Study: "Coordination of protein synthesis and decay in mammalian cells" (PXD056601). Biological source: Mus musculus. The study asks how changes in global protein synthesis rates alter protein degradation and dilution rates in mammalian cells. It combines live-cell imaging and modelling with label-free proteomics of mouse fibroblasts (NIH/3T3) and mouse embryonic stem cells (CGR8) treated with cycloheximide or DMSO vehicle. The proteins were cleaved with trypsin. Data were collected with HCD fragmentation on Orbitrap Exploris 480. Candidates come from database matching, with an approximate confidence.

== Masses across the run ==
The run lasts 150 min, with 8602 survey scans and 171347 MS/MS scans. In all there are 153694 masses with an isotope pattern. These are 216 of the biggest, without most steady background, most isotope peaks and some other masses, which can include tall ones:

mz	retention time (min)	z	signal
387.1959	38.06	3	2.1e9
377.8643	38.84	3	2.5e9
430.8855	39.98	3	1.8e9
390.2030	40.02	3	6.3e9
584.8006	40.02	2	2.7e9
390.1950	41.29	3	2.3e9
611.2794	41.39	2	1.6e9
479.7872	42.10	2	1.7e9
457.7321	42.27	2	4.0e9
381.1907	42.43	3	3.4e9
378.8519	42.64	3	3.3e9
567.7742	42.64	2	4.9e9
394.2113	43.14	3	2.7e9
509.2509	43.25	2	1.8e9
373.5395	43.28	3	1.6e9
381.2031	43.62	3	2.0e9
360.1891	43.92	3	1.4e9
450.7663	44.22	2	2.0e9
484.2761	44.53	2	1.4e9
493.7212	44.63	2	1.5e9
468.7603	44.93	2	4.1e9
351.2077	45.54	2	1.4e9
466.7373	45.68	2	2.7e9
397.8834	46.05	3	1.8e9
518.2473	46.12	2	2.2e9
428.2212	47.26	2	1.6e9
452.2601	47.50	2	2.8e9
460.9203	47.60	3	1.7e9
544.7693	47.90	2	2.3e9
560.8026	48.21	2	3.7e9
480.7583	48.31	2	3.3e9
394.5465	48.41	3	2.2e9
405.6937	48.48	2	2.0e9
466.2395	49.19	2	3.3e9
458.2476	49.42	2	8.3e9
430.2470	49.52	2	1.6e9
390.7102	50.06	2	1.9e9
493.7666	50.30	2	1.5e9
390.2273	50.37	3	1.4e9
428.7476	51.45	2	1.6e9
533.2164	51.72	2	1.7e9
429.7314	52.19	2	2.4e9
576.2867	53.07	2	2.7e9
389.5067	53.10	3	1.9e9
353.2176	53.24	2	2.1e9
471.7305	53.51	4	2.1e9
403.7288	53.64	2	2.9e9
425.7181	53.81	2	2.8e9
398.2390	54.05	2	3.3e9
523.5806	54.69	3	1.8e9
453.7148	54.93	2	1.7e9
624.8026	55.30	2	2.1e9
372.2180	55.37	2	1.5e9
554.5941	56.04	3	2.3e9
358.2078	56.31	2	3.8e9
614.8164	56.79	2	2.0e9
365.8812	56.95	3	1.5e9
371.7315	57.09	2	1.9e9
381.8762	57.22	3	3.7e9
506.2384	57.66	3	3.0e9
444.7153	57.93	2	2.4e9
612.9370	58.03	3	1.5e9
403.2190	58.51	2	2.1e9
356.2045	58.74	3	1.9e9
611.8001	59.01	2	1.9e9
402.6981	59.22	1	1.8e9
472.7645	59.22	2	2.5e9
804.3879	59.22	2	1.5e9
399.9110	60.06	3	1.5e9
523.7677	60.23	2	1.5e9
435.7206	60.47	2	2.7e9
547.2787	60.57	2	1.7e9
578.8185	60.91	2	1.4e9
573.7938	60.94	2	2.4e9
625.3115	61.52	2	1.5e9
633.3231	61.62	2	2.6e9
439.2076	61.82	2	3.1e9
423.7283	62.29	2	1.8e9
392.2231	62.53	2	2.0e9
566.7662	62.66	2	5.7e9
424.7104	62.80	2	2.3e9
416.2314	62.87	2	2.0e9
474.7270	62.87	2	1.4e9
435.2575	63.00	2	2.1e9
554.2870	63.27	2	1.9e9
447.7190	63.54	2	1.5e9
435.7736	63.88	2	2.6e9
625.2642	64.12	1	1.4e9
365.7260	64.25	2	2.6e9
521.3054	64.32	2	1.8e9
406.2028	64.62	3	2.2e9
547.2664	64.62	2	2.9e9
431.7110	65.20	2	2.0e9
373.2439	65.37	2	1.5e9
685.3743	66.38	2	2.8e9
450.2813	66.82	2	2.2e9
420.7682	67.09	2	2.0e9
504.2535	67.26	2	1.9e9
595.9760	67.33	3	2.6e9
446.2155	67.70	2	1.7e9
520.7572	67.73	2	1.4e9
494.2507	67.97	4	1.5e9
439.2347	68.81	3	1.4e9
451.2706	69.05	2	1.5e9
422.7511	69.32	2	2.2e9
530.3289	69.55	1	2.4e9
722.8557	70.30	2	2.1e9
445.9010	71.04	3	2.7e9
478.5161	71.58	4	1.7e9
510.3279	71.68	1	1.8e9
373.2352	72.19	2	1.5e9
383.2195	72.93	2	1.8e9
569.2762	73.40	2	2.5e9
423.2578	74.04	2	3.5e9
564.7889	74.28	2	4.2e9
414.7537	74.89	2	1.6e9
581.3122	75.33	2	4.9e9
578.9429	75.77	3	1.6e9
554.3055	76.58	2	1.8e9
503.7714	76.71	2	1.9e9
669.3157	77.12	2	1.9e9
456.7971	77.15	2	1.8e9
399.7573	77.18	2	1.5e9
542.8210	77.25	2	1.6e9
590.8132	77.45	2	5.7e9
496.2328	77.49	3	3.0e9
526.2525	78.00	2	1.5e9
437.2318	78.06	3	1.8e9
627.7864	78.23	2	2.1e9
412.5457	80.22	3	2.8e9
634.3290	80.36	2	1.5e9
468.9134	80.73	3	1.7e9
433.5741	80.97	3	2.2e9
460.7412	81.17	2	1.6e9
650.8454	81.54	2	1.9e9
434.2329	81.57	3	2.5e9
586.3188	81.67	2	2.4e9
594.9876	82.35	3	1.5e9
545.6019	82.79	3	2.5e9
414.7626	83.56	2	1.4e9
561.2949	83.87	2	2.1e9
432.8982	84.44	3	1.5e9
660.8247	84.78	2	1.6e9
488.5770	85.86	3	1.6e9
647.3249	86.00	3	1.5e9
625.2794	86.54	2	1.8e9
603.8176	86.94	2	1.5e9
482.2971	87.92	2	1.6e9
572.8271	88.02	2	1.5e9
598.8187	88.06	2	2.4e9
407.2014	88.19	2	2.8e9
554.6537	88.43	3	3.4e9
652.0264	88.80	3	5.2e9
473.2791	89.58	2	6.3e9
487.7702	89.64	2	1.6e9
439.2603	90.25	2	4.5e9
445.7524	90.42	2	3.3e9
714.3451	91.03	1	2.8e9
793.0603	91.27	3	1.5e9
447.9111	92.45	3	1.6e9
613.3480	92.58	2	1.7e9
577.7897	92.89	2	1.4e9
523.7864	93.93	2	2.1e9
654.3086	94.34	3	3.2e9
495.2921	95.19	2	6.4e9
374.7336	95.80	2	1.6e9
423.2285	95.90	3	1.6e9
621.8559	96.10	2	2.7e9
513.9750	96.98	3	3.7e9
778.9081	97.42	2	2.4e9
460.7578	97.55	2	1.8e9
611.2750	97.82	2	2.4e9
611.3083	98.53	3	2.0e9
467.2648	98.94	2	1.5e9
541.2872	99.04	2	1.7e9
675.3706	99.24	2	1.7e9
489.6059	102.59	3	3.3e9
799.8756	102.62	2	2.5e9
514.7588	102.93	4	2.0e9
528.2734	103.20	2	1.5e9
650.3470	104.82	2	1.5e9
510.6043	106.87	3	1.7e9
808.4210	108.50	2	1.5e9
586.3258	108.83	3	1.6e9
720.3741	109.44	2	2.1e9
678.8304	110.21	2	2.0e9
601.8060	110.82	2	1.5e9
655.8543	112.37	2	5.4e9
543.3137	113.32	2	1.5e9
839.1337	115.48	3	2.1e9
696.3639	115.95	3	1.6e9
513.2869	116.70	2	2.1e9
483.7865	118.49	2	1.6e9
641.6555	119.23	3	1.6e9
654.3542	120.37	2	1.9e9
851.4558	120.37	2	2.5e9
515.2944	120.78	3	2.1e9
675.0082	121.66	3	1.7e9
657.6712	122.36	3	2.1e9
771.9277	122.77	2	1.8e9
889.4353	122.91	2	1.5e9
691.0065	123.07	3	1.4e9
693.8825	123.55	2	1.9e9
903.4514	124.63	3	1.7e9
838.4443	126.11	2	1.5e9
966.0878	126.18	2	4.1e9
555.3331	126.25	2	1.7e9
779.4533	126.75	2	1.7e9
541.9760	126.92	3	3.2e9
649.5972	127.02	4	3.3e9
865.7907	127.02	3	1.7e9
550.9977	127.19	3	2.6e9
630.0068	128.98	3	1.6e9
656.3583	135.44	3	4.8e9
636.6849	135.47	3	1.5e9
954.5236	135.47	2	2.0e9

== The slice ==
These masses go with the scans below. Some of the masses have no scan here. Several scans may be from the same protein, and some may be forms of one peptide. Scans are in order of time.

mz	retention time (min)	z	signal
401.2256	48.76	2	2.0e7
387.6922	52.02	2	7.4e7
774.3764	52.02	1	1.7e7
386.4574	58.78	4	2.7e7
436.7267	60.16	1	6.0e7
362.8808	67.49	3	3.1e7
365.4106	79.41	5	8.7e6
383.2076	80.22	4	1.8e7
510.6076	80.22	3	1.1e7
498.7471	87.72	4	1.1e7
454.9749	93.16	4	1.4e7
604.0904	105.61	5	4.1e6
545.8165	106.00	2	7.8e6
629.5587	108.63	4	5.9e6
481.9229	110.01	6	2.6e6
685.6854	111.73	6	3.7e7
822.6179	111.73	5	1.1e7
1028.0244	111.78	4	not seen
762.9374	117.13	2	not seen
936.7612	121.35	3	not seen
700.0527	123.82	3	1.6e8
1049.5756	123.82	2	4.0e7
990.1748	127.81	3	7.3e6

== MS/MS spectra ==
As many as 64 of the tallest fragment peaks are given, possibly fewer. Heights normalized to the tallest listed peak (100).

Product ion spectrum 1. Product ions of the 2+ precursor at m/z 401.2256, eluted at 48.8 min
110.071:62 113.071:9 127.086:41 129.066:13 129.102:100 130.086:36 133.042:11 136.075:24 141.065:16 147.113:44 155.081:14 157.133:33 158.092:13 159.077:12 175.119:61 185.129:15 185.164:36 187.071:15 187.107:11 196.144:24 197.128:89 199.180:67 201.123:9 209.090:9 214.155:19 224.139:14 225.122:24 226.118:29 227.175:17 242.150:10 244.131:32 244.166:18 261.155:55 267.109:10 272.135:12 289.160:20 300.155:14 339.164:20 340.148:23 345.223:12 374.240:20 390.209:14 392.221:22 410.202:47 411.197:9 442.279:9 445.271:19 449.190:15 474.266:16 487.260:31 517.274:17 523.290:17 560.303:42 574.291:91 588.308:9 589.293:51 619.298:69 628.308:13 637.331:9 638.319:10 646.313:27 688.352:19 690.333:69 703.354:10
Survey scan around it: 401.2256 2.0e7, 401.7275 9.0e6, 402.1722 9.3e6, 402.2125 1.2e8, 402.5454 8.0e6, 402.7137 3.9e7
Ranking:
1) QLDALNK 70%
2) QLDAINK 30%
The I/L forms fit the peaks equally well.
Source protein: Aldo-keto reductase family 1 member A1 (Akr1a1, Q9JII6) (or a close relative)
Marked peaks (best match): y(1) (147.113) | y(2) (261.155) | y(3) (374.240) | y(4) (445.271) | y(5) (560.303) | b(2) (242.150) | y(1)-H2O (129.102) | y(1)-NH3 (130.086) | y(2)-NH3 (244.131) | b(2)-H2O (224.139) | b(2)-NH3 (225.122) | b(3)-H2O (339.164) | b(3)-NH3 (340.148) | b(4)-H2O (410.202) | b(5)-H2O (523.290) | b(6)-H2O (637.331) | b(6)-NH3 (638.319) | a(2) (214.155) | parent-H2O²⁺ (392.221) | int(LDA) (300.155)

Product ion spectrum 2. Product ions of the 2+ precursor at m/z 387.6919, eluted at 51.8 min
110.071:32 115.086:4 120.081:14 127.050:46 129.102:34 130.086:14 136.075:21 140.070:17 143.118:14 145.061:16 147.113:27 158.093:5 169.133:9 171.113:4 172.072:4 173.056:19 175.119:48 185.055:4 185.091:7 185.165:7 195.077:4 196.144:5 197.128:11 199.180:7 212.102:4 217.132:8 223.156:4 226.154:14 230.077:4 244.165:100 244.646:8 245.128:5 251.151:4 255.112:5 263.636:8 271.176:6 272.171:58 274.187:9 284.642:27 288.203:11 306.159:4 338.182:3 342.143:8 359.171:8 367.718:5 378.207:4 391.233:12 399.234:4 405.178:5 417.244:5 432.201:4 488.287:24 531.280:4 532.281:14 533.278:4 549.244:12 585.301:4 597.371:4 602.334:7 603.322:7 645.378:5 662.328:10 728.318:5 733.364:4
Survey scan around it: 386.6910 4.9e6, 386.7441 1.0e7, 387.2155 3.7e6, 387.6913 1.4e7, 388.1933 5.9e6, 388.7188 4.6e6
Ranking:
1) GDNPFPK 99%
Source protein: Aldo-keto reductase family 1 member A1 (Akr1a1, Q9JII6)
Marked peaks: y(1) (147.113) | y(2) (244.165) | y(3) (391.233) | y(4) (488.287) | y(4)²⁺ (244.646) | y(5) (602.334) | b(2) (173.056) | y(1)-H2O (129.102) | y(1)-NH3 (130.086) | y(2)-H2O (226.154) | y(5)-NH3 (585.301) | a(2) (145.061) | int(NPF) (359.171) | imm. F (120.081)

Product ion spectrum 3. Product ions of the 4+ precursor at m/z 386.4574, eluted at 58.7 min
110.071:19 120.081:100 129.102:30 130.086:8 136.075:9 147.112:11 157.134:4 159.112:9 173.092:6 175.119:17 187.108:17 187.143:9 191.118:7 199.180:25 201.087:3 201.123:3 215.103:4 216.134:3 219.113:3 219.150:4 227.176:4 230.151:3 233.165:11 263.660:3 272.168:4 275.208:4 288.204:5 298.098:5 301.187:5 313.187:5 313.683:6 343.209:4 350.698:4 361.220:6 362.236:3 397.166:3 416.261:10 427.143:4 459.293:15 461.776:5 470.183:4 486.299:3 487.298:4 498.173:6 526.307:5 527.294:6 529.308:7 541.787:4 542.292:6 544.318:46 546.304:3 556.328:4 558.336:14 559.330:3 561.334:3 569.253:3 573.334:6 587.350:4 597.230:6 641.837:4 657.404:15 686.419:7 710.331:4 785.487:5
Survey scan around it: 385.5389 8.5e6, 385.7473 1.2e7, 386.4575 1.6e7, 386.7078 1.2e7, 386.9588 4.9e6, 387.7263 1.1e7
Ranking:
1) LFAEC[Carbamidomethyl]HVINPSKK 99%
Source protein: E3 ubiquitin-protein ligase ARIH1 (Arih1, Q9Z1K5)
Marked peaks: y(1) (147.112) | y(2) (275.208) | y(3) (362.236) | y(4) (459.293) | y(4)²⁺ (230.151) | y(5) (573.334) | y(6) (686.419) | y(7) (785.487) | y(8)²⁺ (461.776) | y(9)²⁺ (541.787) | y(11)²⁺ (641.837) | y(1)-H2O (129.102) | y(1)-NH3 (130.086) | a(2) (233.165) | int(PSK) (313.187) | int(C[Carbamidomethyl]HV) (397.166) | int(AEC[Carbamidomethyl]H) (498.173) | imm. H (110.071) | imm. F (120.081)

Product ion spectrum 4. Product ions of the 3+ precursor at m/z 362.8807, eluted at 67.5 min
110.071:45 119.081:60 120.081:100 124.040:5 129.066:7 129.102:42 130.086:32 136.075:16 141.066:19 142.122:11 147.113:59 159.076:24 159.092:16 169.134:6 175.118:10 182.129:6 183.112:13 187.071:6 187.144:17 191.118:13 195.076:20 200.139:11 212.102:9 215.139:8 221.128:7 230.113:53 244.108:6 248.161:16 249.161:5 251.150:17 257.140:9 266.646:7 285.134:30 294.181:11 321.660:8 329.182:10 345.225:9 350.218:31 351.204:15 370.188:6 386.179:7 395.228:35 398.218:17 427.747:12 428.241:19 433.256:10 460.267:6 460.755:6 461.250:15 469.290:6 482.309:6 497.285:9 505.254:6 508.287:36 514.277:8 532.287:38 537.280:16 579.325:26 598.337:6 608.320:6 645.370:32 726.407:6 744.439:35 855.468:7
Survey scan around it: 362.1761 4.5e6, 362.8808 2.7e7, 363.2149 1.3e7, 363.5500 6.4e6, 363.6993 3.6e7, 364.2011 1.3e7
Ranking:
1) QQFKILNVP 95%
Source protein: Regulator of nonsense transcripts 2 (Upf2, A2AT37)
Marked peaks: y(2) (215.139) | y(3) (329.182) | b(4) (532.287) | b(4)²⁺ (266.646) | b(5) (645.370) | b(3)-H2O (386.179) | b(4)-H2O (514.277) | b(7)-NH3 (855.468) | b(7)-H2O²⁺ (427.747) | b(7)-NH3²⁺ (428.241) | imm. F (120.081)

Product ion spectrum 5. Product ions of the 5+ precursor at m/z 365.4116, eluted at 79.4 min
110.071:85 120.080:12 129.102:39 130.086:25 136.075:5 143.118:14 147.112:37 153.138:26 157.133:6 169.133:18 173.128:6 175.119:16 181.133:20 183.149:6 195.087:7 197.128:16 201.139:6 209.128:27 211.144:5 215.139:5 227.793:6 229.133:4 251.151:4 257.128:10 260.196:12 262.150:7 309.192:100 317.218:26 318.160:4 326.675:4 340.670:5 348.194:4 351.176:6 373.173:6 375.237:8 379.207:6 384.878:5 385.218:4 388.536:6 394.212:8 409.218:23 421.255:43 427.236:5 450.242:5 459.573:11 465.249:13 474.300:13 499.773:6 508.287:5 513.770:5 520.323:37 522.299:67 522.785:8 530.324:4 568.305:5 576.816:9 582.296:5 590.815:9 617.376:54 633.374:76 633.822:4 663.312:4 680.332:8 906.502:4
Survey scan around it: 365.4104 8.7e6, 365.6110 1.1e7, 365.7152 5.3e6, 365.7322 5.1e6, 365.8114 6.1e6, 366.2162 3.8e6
Ranking:
1) KDEIGHILHHVNIGLK 99%
Source protein: Activating signal cointegrator 1 complex subunit 3 (Ascc3, E9PZJ8)
Marked peaks: y(1) (147.112) | y(2) (260.196) | y(3) (317.218) | b(3) (373.173) | b(6) (680.332) | b(6)²⁺ (340.670) | b(8) (906.502) | b(10)²⁺ (590.815) | b(10)³⁺ (394.212) | b(11)³⁺ (427.236) | b(12)³⁺ (465.249) | y(1)-H2O (129.102) | y(1)-NH3 (130.086) | b(6)-NH3 (663.312) | b(9)-NH3²⁺ (513.770) | b(10)-NH3²⁺ (582.296) | int(HVN) (351.176) | int(IGHI) (421.255) | imm. H (110.071)

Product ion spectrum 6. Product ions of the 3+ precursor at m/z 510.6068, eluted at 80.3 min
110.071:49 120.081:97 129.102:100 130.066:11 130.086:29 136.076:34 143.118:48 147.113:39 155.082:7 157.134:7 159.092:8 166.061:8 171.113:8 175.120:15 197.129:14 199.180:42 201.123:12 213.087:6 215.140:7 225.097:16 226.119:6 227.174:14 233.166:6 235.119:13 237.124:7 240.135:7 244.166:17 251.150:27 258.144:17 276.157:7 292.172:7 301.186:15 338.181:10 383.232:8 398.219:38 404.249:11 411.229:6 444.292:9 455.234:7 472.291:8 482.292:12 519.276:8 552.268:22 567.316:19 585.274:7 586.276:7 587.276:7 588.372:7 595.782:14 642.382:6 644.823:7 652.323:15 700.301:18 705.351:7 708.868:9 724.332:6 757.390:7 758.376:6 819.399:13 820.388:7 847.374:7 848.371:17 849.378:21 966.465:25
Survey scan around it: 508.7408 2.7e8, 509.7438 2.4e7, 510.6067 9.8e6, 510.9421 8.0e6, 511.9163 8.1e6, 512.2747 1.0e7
Ranking:
1) ILLSHFNWDKEK 99%
Source protein: E3 ubiquitin-protein ligase ARIH1 (Arih1, Q9Z1K5)
Marked peaks: y(1) (147.113) | y(2) (276.157) | y(3) (404.249) | y(4) (519.276) | y(5) (705.351) | y(6) (819.399) | y(7) (966.465) | y(8)²⁺ (552.268) | y(9)²⁺ (595.782) | y(10)²⁺ (652.323) | y(11)²⁺ (708.868) | b(2) (227.174) | y(1)-H2O (129.102) | y(1)-NH3 (130.086) | y(2)-H2O (258.144) | y(2)-NH3²⁺ (130.066) | y(9)-NH3²⁺ (587.276) | a(2) (199.180) | int(LS) (201.123) | int(SH) (225.097) | int(LSH) (338.181) | imm. H (110.071) | imm. F (120.081) | imm. W (159.092)

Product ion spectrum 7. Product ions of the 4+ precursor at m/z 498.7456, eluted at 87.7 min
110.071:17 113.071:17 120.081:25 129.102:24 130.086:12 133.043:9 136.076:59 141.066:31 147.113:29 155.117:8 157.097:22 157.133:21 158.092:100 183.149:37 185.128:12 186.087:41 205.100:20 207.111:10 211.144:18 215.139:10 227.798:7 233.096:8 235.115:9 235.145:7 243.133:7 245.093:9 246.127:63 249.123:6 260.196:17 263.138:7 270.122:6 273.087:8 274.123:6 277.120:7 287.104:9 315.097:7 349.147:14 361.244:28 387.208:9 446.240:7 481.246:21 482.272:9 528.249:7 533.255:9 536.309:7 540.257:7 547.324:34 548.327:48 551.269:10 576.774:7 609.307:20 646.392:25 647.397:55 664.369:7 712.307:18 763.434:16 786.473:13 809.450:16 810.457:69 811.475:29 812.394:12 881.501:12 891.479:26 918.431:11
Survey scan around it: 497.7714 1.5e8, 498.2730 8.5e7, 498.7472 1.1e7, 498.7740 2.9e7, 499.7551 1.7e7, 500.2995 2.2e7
Ranking:
1) C[Carbamidomethyl]LPIELNPHSFDSPHTK 90%
Source protein: Activating signal cointegrator 1 complex subunit 3 (Ascc3, E9PZJ8)
Marked peaks: y(1) (147.113) | y(4) (482.272) | y(8) (918.431) | y(9)²⁺ (528.249) | y(10)²⁺ (576.774) | b(2) (274.123) | y(1)-H2O (129.102) | y(1)-NH3 (130.086) | a(1) (133.043) | a(2) (246.127) | imm. H (110.071) | imm. F (120.081)
Likely also present: NAYVWTLK (2+), giving b(2) (186.087) | y(2) (260.196) | y(3) (361.244) | y(4) (547.324) | y(5) (646.392) | y(6) (809.450)

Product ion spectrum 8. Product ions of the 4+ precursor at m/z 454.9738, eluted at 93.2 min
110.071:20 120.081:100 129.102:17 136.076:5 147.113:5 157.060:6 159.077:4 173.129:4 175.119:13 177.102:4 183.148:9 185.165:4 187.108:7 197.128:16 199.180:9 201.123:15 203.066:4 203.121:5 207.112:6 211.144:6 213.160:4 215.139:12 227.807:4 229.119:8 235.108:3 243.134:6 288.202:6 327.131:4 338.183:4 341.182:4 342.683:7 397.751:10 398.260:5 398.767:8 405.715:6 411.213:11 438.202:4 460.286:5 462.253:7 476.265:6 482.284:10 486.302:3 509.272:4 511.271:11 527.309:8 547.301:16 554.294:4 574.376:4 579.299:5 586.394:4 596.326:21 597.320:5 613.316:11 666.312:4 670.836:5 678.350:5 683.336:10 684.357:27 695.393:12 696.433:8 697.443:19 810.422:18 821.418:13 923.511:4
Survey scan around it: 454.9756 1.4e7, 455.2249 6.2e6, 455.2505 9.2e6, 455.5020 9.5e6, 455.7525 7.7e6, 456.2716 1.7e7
Ranking:
1) ELFSDGFSIHHAGMLR 99%
Source protein: Activating signal cointegrator 1 complex subunit 3 (Ascc3, E9PZJ8)
Marked peaks: y(1) (175.119) | y(2) (288.202) | y(4) (476.265) | y(5) (547.301) | y(6) (684.357) | y(6)²⁺ (342.683) | y(7) (821.418) | y(7)²⁺ (411.213) | y(9)²⁺ (511.271) | y(9)³⁺ (341.182) | y(11)²⁺ (613.316) | b(2) (243.134) | a(2) (215.139) | int(SI-CO) (173.129) | int(SI) (201.123) | int(SD) (203.066) | int(FS-CO) (207.112) | int(FS) (235.108) | int(SIH) (338.183) | imm. H (110.071) | imm. F (120.081)

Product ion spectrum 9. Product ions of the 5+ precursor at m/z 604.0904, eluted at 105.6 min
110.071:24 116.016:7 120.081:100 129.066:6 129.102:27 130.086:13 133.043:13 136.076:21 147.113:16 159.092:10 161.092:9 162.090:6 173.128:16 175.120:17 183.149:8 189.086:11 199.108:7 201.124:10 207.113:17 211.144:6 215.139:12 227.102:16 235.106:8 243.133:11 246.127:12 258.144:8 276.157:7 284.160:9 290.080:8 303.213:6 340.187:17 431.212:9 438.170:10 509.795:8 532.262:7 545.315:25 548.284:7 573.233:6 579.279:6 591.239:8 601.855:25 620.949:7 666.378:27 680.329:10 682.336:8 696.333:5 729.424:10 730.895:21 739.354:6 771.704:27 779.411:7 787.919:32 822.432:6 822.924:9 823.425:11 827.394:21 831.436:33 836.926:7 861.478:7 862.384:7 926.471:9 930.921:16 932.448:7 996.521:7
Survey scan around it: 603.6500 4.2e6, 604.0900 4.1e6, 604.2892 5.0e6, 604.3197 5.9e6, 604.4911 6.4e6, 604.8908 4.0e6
Ranking:
1) TSIEC[Carbamidomethyl]LPELIHAC[Carbamidomethyl]EGKDHVFSSMVEK 99%
Source protein: Activating signal cointegrator 1 complex subunit 3 (Ascc3, E9PZJ8)
Marked peaks: y(1) (147.113) | y(2) (276.157) | y(6) (680.329) | y(7) (827.394) | y(8) (926.471) | y(9)²⁺ (532.262) | y(12)²⁺ (682.336) | y(15)²⁺ (862.384) | y(16)²⁺ (930.921) | y(16)³⁺ (620.949) | y(18)³⁺ (696.333) | y(19)³⁺ (739.354) | y(20)³⁺ (771.704) | b(2) (189.086) | b(4) (431.212) | b(5) (591.239) | y(1)-H2O (129.102) | y(1)-NH3 (130.086) | y(2)-H2O (258.144) | b(3)-H2O (284.160) | b(5)-H2O (573.233) | a(2) (161.092) | int(LPE) (340.187) | imm. H (110.071) | imm. F (120.081) | imm. C(cam) (133.043)

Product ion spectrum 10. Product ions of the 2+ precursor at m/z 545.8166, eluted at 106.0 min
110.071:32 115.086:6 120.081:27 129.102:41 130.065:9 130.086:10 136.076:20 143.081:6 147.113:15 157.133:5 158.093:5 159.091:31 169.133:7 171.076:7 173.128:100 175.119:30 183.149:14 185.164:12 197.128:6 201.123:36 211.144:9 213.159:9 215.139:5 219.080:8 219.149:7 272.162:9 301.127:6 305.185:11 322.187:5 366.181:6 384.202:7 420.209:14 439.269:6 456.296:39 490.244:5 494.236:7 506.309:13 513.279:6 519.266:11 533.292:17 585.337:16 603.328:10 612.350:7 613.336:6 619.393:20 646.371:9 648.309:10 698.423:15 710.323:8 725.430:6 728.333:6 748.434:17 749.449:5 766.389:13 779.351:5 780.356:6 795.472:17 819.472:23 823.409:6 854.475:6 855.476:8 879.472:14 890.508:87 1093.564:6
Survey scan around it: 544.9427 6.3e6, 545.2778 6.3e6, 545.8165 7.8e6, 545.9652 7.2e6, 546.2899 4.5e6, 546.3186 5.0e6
Ranking:
1) TVAAELAIFR 99%
Source protein: Activating signal cointegrator 1 complex subunit 3 (Ascc3, E9PZJ8)
Marked peaks: y(1) (175.119) | y(2) (322.187) | y(4) (506.309) | y(5) (619.393) | y(6) (748.434) | y(7) (819.472) | y(8) (890.508) | b(2) (201.123) | b(3) (272.162) | y(1)-NH3 (158.093) | a(2) (173.128) | imm. F (120.081)
Likely also present: LDHQFSLPLEPALR (3+), giving b(4) (494.236) | y(5) (585.337) | y(6) (698.423) | b(6) (728.333) | y(7) (795.472)

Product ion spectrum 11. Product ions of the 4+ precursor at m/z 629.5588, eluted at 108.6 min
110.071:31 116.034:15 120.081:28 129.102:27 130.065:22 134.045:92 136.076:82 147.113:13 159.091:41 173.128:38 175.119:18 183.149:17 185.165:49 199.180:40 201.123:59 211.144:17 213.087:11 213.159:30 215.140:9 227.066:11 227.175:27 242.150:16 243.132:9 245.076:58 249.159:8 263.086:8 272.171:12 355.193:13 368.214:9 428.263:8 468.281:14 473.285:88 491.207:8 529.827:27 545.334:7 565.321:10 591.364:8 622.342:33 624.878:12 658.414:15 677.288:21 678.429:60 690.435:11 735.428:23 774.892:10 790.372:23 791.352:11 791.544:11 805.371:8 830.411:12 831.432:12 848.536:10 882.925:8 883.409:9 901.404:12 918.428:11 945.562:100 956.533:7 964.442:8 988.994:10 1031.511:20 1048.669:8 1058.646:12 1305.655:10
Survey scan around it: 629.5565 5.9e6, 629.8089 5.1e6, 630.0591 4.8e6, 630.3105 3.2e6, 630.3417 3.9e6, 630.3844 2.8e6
Ranking:
1) VLLQHVHEGYEKDLWEYIED 99%
Source protein: E3 ubiquitin-protein ligase ARIH1 (Arih1, Q9Z1K5)
Marked peaks: y(1) (134.045) | y(2) (263.086) | b(2) (213.159) | b(5) (591.364) | b(8) (956.533) | b(11) (1305.655) | b(13)²⁺ (774.892) | b(14)²⁺ (831.432) | b(16)²⁺ (988.994) | y(1)-H2O (116.034) | y(2)-H2O (245.076) | a(2) (185.165) | imm. H (110.071) | imm. Y (136.076) | imm. W (159.091)

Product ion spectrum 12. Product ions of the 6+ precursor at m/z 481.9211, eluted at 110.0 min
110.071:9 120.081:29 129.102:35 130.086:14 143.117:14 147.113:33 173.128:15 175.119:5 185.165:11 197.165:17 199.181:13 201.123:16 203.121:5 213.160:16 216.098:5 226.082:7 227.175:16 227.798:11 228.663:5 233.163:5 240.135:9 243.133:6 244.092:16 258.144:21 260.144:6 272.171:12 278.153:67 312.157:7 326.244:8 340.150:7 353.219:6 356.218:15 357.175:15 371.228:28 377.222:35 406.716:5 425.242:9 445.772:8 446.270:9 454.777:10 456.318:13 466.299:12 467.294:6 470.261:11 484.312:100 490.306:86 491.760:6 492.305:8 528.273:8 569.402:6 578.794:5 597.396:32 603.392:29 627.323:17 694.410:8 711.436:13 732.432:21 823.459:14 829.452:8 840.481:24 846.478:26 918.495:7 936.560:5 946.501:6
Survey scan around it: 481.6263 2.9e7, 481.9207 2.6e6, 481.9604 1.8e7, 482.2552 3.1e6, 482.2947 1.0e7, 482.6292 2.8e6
Ranking:
1) GLDIPHVDVVVNFDIPTHSKDYIHR 90%
Source protein: Probable ATP-dependent RNA helicase DDX47 (Ddx47, Q9CWX9)
Marked peaks: y(1) (175.119) | y(8)²⁺ (528.273) | y(9)²⁺ (578.794) | y(10)²⁺ (627.323) | b(9) (946.501) | a(2) (143.117) | a(3) (258.144) | imm. H (110.071) | imm. F (120.081)
Likely also present: KELIINEILVMK (3+), giving y(1) (147.113) | y(2) (278.153) | b(3) (371.228) | y(3) (377.222) | b(4) (484.312) | y(4) (490.306) | b(5) (597.396) | y(5) (603.392) | b(6) (711.436) | y(6) (732.432) | b(7) (840.481) | y(7) (846.478)

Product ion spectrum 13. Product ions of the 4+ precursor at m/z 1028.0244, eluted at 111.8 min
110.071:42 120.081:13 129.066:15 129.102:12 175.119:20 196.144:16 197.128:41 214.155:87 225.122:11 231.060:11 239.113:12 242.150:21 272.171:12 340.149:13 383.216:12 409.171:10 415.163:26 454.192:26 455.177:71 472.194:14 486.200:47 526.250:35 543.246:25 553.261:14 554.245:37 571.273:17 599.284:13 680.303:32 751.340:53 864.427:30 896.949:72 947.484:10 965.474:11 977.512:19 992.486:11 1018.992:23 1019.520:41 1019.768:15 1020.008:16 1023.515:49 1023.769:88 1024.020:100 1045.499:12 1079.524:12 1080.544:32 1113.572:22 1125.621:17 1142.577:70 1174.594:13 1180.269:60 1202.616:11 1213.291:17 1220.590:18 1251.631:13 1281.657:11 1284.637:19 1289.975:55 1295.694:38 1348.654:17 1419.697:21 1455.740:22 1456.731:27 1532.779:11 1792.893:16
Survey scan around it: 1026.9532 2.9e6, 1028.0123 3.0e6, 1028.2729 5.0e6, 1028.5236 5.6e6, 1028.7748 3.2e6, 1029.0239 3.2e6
Ranking:
1) QIDDVLSVASVRPAVLQVEC[Carbamidomethyl]HPYLAQNELIAHC[Carbamidomethyl]HAR 99%
Source protein: Aldo-keto reductase family 1 member A1 (Akr1a1, Q9JII6)
Marked peaks: y(1) (175.119) | y(3) (383.216) | y(4) (543.246) | y(5) (680.303) | y(6) (751.340) | y(7) (864.427) | y(8) (977.512) | y(10) (1220.590) | y(11) (1348.654) | y(12) (1419.697) | y(13) (1532.779) | y(15) (1792.893) | y(15)²⁺ (896.949) | y(16)²⁺ (965.474) | y(17)²⁺ (1045.499) | y(28)³⁺ (1080.544) | y(29)³⁺ (1113.572) | y(30)³⁺ (1142.577) | y(31)³⁺ (1180.269) | y(32)³⁺ (1213.291) | y(33)³⁺ (1251.631) | y(34)³⁺ (1289.975) | b(2) (242.150) | b(5) (571.273) | b(2)-NH3 (225.122) | b(3)-NH3 (340.149) | b(4)-H2O (454.192) | b(4)-NH3 (455.177) | b(5)-H2O (553.261) | b(5)-NH3 (554.245) | a(2) (214.155) | parent-H2O⁴⁺ (1023.515) | parent-NH3⁴⁺ (1023.769) | int(DD) (231.060) | imm. H (110.071) | parent-NH3⁴⁺ iso1 (1024.020)

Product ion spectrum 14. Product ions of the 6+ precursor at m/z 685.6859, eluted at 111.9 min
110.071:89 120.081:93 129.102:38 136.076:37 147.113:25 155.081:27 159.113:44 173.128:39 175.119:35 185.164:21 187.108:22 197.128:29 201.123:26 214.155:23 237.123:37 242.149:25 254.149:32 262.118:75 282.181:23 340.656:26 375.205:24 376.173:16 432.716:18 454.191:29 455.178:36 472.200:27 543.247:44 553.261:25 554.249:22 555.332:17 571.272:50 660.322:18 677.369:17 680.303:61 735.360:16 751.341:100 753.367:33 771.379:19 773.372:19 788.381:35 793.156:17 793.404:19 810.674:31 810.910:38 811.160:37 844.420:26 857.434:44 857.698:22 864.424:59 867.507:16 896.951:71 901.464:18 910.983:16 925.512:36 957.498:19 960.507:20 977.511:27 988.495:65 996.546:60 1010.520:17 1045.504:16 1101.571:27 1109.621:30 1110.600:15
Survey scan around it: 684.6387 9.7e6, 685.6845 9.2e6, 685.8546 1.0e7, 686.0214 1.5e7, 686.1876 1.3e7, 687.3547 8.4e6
Same neutral mass as scan 13, at another charge and at about the same time. Shared peaks include scan 13's y(1), y(4), y(5), y(6), y(7), y(8), y(15)²⁺ and y(17)²⁺.
Ranking:
1) QIDDVLSVASVRPAVLQVEC[Carbamidomethyl]HPYLAQNELIAHC[Carbamidomethyl]HAR 90%
Source protein: Aldo-keto reductase family 1 member A1 (Akr1a1, Q9JII6)
Marked peaks: y(1) (175.119) | y(4) (543.247) | y(5) (680.303) | y(5)²⁺ (340.656) | y(6) (751.341) | y(6)²⁺ (376.173) | y(7) (864.424) | y(7)²⁺ (432.716) | y(8) (977.511) | y(15)²⁺ (896.951) | y(17)²⁺ (1045.504) | y(19)³⁺ (773.372) | b(2) (242.149) | b(4) (472.200) | b(5) (571.272) | b(7) (771.379) | b(4)-H2O (454.191) | b(4)-NH3 (455.178) | b(5)-H2O (553.261) | b(5)-NH3 (554.249) | b(7)-H2O (753.367) | b(10)-H2O (1010.520) | a(2) (214.155) | int(SV-CO) (159.113) | int(LS-CO) (173.128) | int(SV) (187.108) | int(LS) (201.123) | imm. H (110.071) | imm. Y (136.076)

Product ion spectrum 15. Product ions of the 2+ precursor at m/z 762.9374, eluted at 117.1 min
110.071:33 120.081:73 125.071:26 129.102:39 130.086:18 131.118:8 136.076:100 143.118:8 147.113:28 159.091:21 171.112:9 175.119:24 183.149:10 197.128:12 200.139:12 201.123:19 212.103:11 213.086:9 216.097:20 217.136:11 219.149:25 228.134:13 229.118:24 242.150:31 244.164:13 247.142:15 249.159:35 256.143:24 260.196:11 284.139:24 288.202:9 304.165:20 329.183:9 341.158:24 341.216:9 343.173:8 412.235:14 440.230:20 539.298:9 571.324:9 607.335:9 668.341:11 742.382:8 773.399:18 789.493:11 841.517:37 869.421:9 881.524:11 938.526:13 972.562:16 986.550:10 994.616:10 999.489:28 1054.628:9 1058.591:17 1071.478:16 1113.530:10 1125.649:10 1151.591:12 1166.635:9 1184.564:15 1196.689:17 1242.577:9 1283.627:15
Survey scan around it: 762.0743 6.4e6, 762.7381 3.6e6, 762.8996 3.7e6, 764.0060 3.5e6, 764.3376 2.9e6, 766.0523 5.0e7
Ranking:
1) TNIAMLTILHEIR 90%
Source protein: Activating signal cointegrator 1 complex subunit 3 (Ascc3, E9PZJ8)
Marked peaks: y(1) (175.119) | y(2) (288.202) | y(7) (881.524) | y(8) (994.616) | y(9) (1125.649) | y(10) (1196.689) | b(2) (216.097) | b(3) (329.183) | imm. H (110.071)
Likely also present: LYPWGVVEVENPEHNDFLK (3+), giving y(1) (147.113) | y(2) (260.196) | y(6) (773.399) | y(8) (999.489) | y(9) (1113.530) | y(10) (1242.577)

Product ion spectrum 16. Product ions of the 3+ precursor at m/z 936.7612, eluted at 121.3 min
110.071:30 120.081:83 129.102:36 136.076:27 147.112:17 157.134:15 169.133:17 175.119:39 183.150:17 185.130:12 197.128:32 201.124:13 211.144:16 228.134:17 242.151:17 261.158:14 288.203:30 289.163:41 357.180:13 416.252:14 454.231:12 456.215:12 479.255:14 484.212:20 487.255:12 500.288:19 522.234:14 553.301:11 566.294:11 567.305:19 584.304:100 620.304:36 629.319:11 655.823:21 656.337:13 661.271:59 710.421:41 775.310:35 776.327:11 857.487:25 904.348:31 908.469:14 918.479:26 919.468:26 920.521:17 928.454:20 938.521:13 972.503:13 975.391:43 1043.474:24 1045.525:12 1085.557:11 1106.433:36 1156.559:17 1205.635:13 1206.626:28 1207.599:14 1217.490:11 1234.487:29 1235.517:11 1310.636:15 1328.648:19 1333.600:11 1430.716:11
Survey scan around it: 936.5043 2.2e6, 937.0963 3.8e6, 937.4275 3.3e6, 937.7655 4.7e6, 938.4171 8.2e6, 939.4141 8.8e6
Ranking:
1) IISHFSQDDLTAFVQMAENPC[Carbamidomethyl]NDR 99%
Source protein: Activating signal cointegrator 1 complex subunit 3 (Ascc3, E9PZJ8)
Marked peaks: y(1) (175.119) | y(5) (661.271) | y(6) (775.310) | y(7) (904.348) | y(8) (975.391) | y(9) (1106.433) | y(10) (1234.487) | y(13)²⁺ (776.327) | b(8) (928.454) | b(9) (1043.474) | b(9)²⁺ (522.234) | b(10) (1156.559) | b(11)²⁺ (629.319) | b(12) (1328.648) | b(8)-NH3²⁺ (456.215) | b(11)-H2O²⁺ (620.304) | b(12)-H2O (1310.636) | b(12)-H2O²⁺ (655.823) | int(IS) (201.124) | int(VQ) (228.134) | imm. H (110.071) | imm. F (120.081)

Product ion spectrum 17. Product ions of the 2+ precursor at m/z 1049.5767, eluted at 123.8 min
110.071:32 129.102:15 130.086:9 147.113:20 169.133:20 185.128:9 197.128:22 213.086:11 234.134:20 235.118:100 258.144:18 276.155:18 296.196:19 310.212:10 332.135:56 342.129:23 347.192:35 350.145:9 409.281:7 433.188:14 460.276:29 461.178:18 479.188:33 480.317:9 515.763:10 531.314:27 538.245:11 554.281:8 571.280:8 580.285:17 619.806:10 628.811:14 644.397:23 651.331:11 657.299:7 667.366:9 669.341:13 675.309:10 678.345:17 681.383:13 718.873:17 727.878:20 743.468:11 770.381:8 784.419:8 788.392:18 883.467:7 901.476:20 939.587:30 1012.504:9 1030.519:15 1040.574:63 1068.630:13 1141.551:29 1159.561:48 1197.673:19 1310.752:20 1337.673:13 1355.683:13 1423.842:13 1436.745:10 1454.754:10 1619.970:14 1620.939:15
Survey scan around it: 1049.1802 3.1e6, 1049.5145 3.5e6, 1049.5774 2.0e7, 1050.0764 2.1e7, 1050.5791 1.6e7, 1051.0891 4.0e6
Ranking:
1) HPDEPVLLEEPVVLALAEK 99%
Source protein: Aldo-keto reductase family 1 member A1 (Akr1a1, Q9JII6)
Marked peaks: y(1) (147.113) | y(2) (276.155) | y(3) (347.192) | y(4) (460.276) | y(5) (531.314) | y(6) (644.397) | y(7) (743.468) | y(9) (939.587) | y(10) (1068.630) | y(11) (1197.673) | y(12) (1310.752) | y(13) (1423.842) | y(15) (1619.970) | b(2) (235.118) | b(3) (350.145) | b(4) (479.188) | b(6) (675.309) | b(7) (788.392) | b(8) (901.476) | b(9) (1030.519) | b(9)²⁺ (515.763) | b(10) (1159.561) | b(10)²⁺ (580.285) | b(11)²⁺ (628.811) | b(12) (1355.683) | b(12)²⁺ (678.345) | b(13) (1454.754) | b(13)²⁺ (727.878) | b(14)²⁺ (784.419) | y(1)-H2O (129.102) | y(1)-NH3 (130.086) | y(2)-H2O (258.144) | b(3)-H2O (332.135) | b(4)-H2O (461.178) | b(6)-H2O (657.299) | b(7)-H2O (770.381) | b(8)-H2O (883.467) | b(9)-H2O (1012.504) | b(10)-H2O (1141.551) | b(10)-H2O²⁺ (571.280) | b(11)-H2O²⁺ (619.806) | b(12)-H2O (1337.673) | b(12)-H2O²⁺ (669.341) | b(13)-H2O (1436.745) | b(13)-H2O²⁺ (718.873) | parent-H2O²⁺ (1040.574) | int(PV-CO) (169.133) | int(LA) (185.128) | int(PV) (197.128) | int(PD) (213.086) | int(PVV) (296.196) | int(PVL) (310.212) | int(PDE) (342.129) | int(PVVL) (409.281) | int(PVVLA) (480.317) | int(PDEPVL) (651.331) | int(PVLLEE) (681.383) | imm. H (110.071)

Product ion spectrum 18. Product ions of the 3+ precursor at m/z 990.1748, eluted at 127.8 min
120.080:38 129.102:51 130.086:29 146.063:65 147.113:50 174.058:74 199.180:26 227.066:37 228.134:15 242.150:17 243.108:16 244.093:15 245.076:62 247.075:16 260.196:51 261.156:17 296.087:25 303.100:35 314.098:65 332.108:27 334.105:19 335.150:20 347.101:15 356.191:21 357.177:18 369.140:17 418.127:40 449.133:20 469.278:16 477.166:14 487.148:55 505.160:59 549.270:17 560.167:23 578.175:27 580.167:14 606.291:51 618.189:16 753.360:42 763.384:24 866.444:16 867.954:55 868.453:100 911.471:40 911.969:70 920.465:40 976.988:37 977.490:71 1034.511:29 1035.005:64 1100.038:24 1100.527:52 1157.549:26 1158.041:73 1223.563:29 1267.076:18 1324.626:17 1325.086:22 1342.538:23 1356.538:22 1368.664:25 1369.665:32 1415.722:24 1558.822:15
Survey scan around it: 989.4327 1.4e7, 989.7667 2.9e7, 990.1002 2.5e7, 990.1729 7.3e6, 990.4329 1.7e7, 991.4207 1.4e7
Ranking:
1) ILQNIQVFDFTFSPEEMKQLDALNK 60%
Source protein: Aldo-keto reductase family 1 member A1 (Akr1a1, Q9JII6), if the peptide is right
Marked peaks: y(1) (147.113) | y(2) (261.156) | y(12) (1415.722) | b(4) (469.278) | y(1)-H2O (129.102) | y(1)-NH3 (130.086) | a(2) (199.180) | imm. F (120.080)

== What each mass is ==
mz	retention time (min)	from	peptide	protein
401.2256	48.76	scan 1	QLDALNK (I or L uncertain)	Akr1a1 (or a close relative)
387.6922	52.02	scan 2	GDNPFPK	Akr1a1
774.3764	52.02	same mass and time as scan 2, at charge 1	GDNPFPK	Akr1a1
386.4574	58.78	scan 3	LFAEC[Carbamidomethyl]HVINPSKK	Arih1
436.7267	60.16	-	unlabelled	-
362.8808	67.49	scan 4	QQFKILNVP	Upf2
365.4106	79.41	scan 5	KDEIGHILHHVNIGLK	Ascc3
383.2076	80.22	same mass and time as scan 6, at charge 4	ILLSHFNWDKEK	Arih1
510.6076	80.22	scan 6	ILLSHFNWDKEK	Arih1
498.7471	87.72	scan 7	C[Carbamidomethyl]LPIELNPHSFDSPHTK	Ascc3
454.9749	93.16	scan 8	ELFSDGFSIHHAGMLR	Ascc3
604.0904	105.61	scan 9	TSIEC[Carbamidomethyl]LPELIHAC[Carbamidomethyl]EGKDHVFSSMVEK	Ascc3
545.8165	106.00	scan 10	TVAAELAIFR	Ascc3
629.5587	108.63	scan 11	VLLQHVHEGYEKDLWEYIED	Arih1
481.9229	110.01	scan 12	GLDIPHVDVVVNFDIPTHSKDYIHR	Ddx47
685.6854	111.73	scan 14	QIDDVLSVASVRPAVLQVEC[Carbamidomethyl]HPYLAQNELIAHC[Carbamidomethyl]HAR	Akr1a1
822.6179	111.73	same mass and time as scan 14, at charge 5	QIDDVLSVASVRPAVLQVEC[Carbamidomethyl]HPYLAQNELIAHC[Carbamidomethyl]HAR	Akr1a1
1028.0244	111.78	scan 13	QIDDVLSVASVRPAVLQVEC[Carbamidomethyl]HPYLAQNELIAHC[Carbamidomethyl]HAR	Akr1a1
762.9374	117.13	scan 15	TNIAMLTILHEIR	Ascc3
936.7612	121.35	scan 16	IISHFSQDDLTAFVQMAENPC[Carbamidomethyl]NDR	Ascc3
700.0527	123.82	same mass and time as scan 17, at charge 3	HPDEPVLLEEPVVLALAEK	Akr1a1
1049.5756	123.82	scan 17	HPDEPVLLEEPVVLALAEK	Akr1a1
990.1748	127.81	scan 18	ILQNIQVFDFTFSPEEMKQLDALNK (uncertain)	Akr1a1, if the peptide is right

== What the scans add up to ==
- Scans 1, 2, 13, 14 and 17: 4 peptides of Aldo-keto reductase family 1 member A1 (Akr1a1, Q9JII6). These scans cover residues 121-127, 168-203, 222-240 and 288-294 of its 325 residues. 1 of the peptides could also come from a close relative. Scan 18 may belong here too.
- Scans 3, 6 and 11: 3 peptides of E3 ubiquitin-protein ligase ARIH1 (Arih1, Q9Z1K5). These scans cover residues 131-142, 155-167 and 536-555 of its 555 residues.
- Scans 5, 7, 8, 9, 10, 15 and 16: 7 peptides of Activating signal cointegrator 1 complex subunit 3 (Ascc3, E9PZJ8). These scans cover residues 137-160, 507-519, 774-789, 1157-1172, 1357-1366, 1875-1891 and 1992-2017 of its 2198 residues.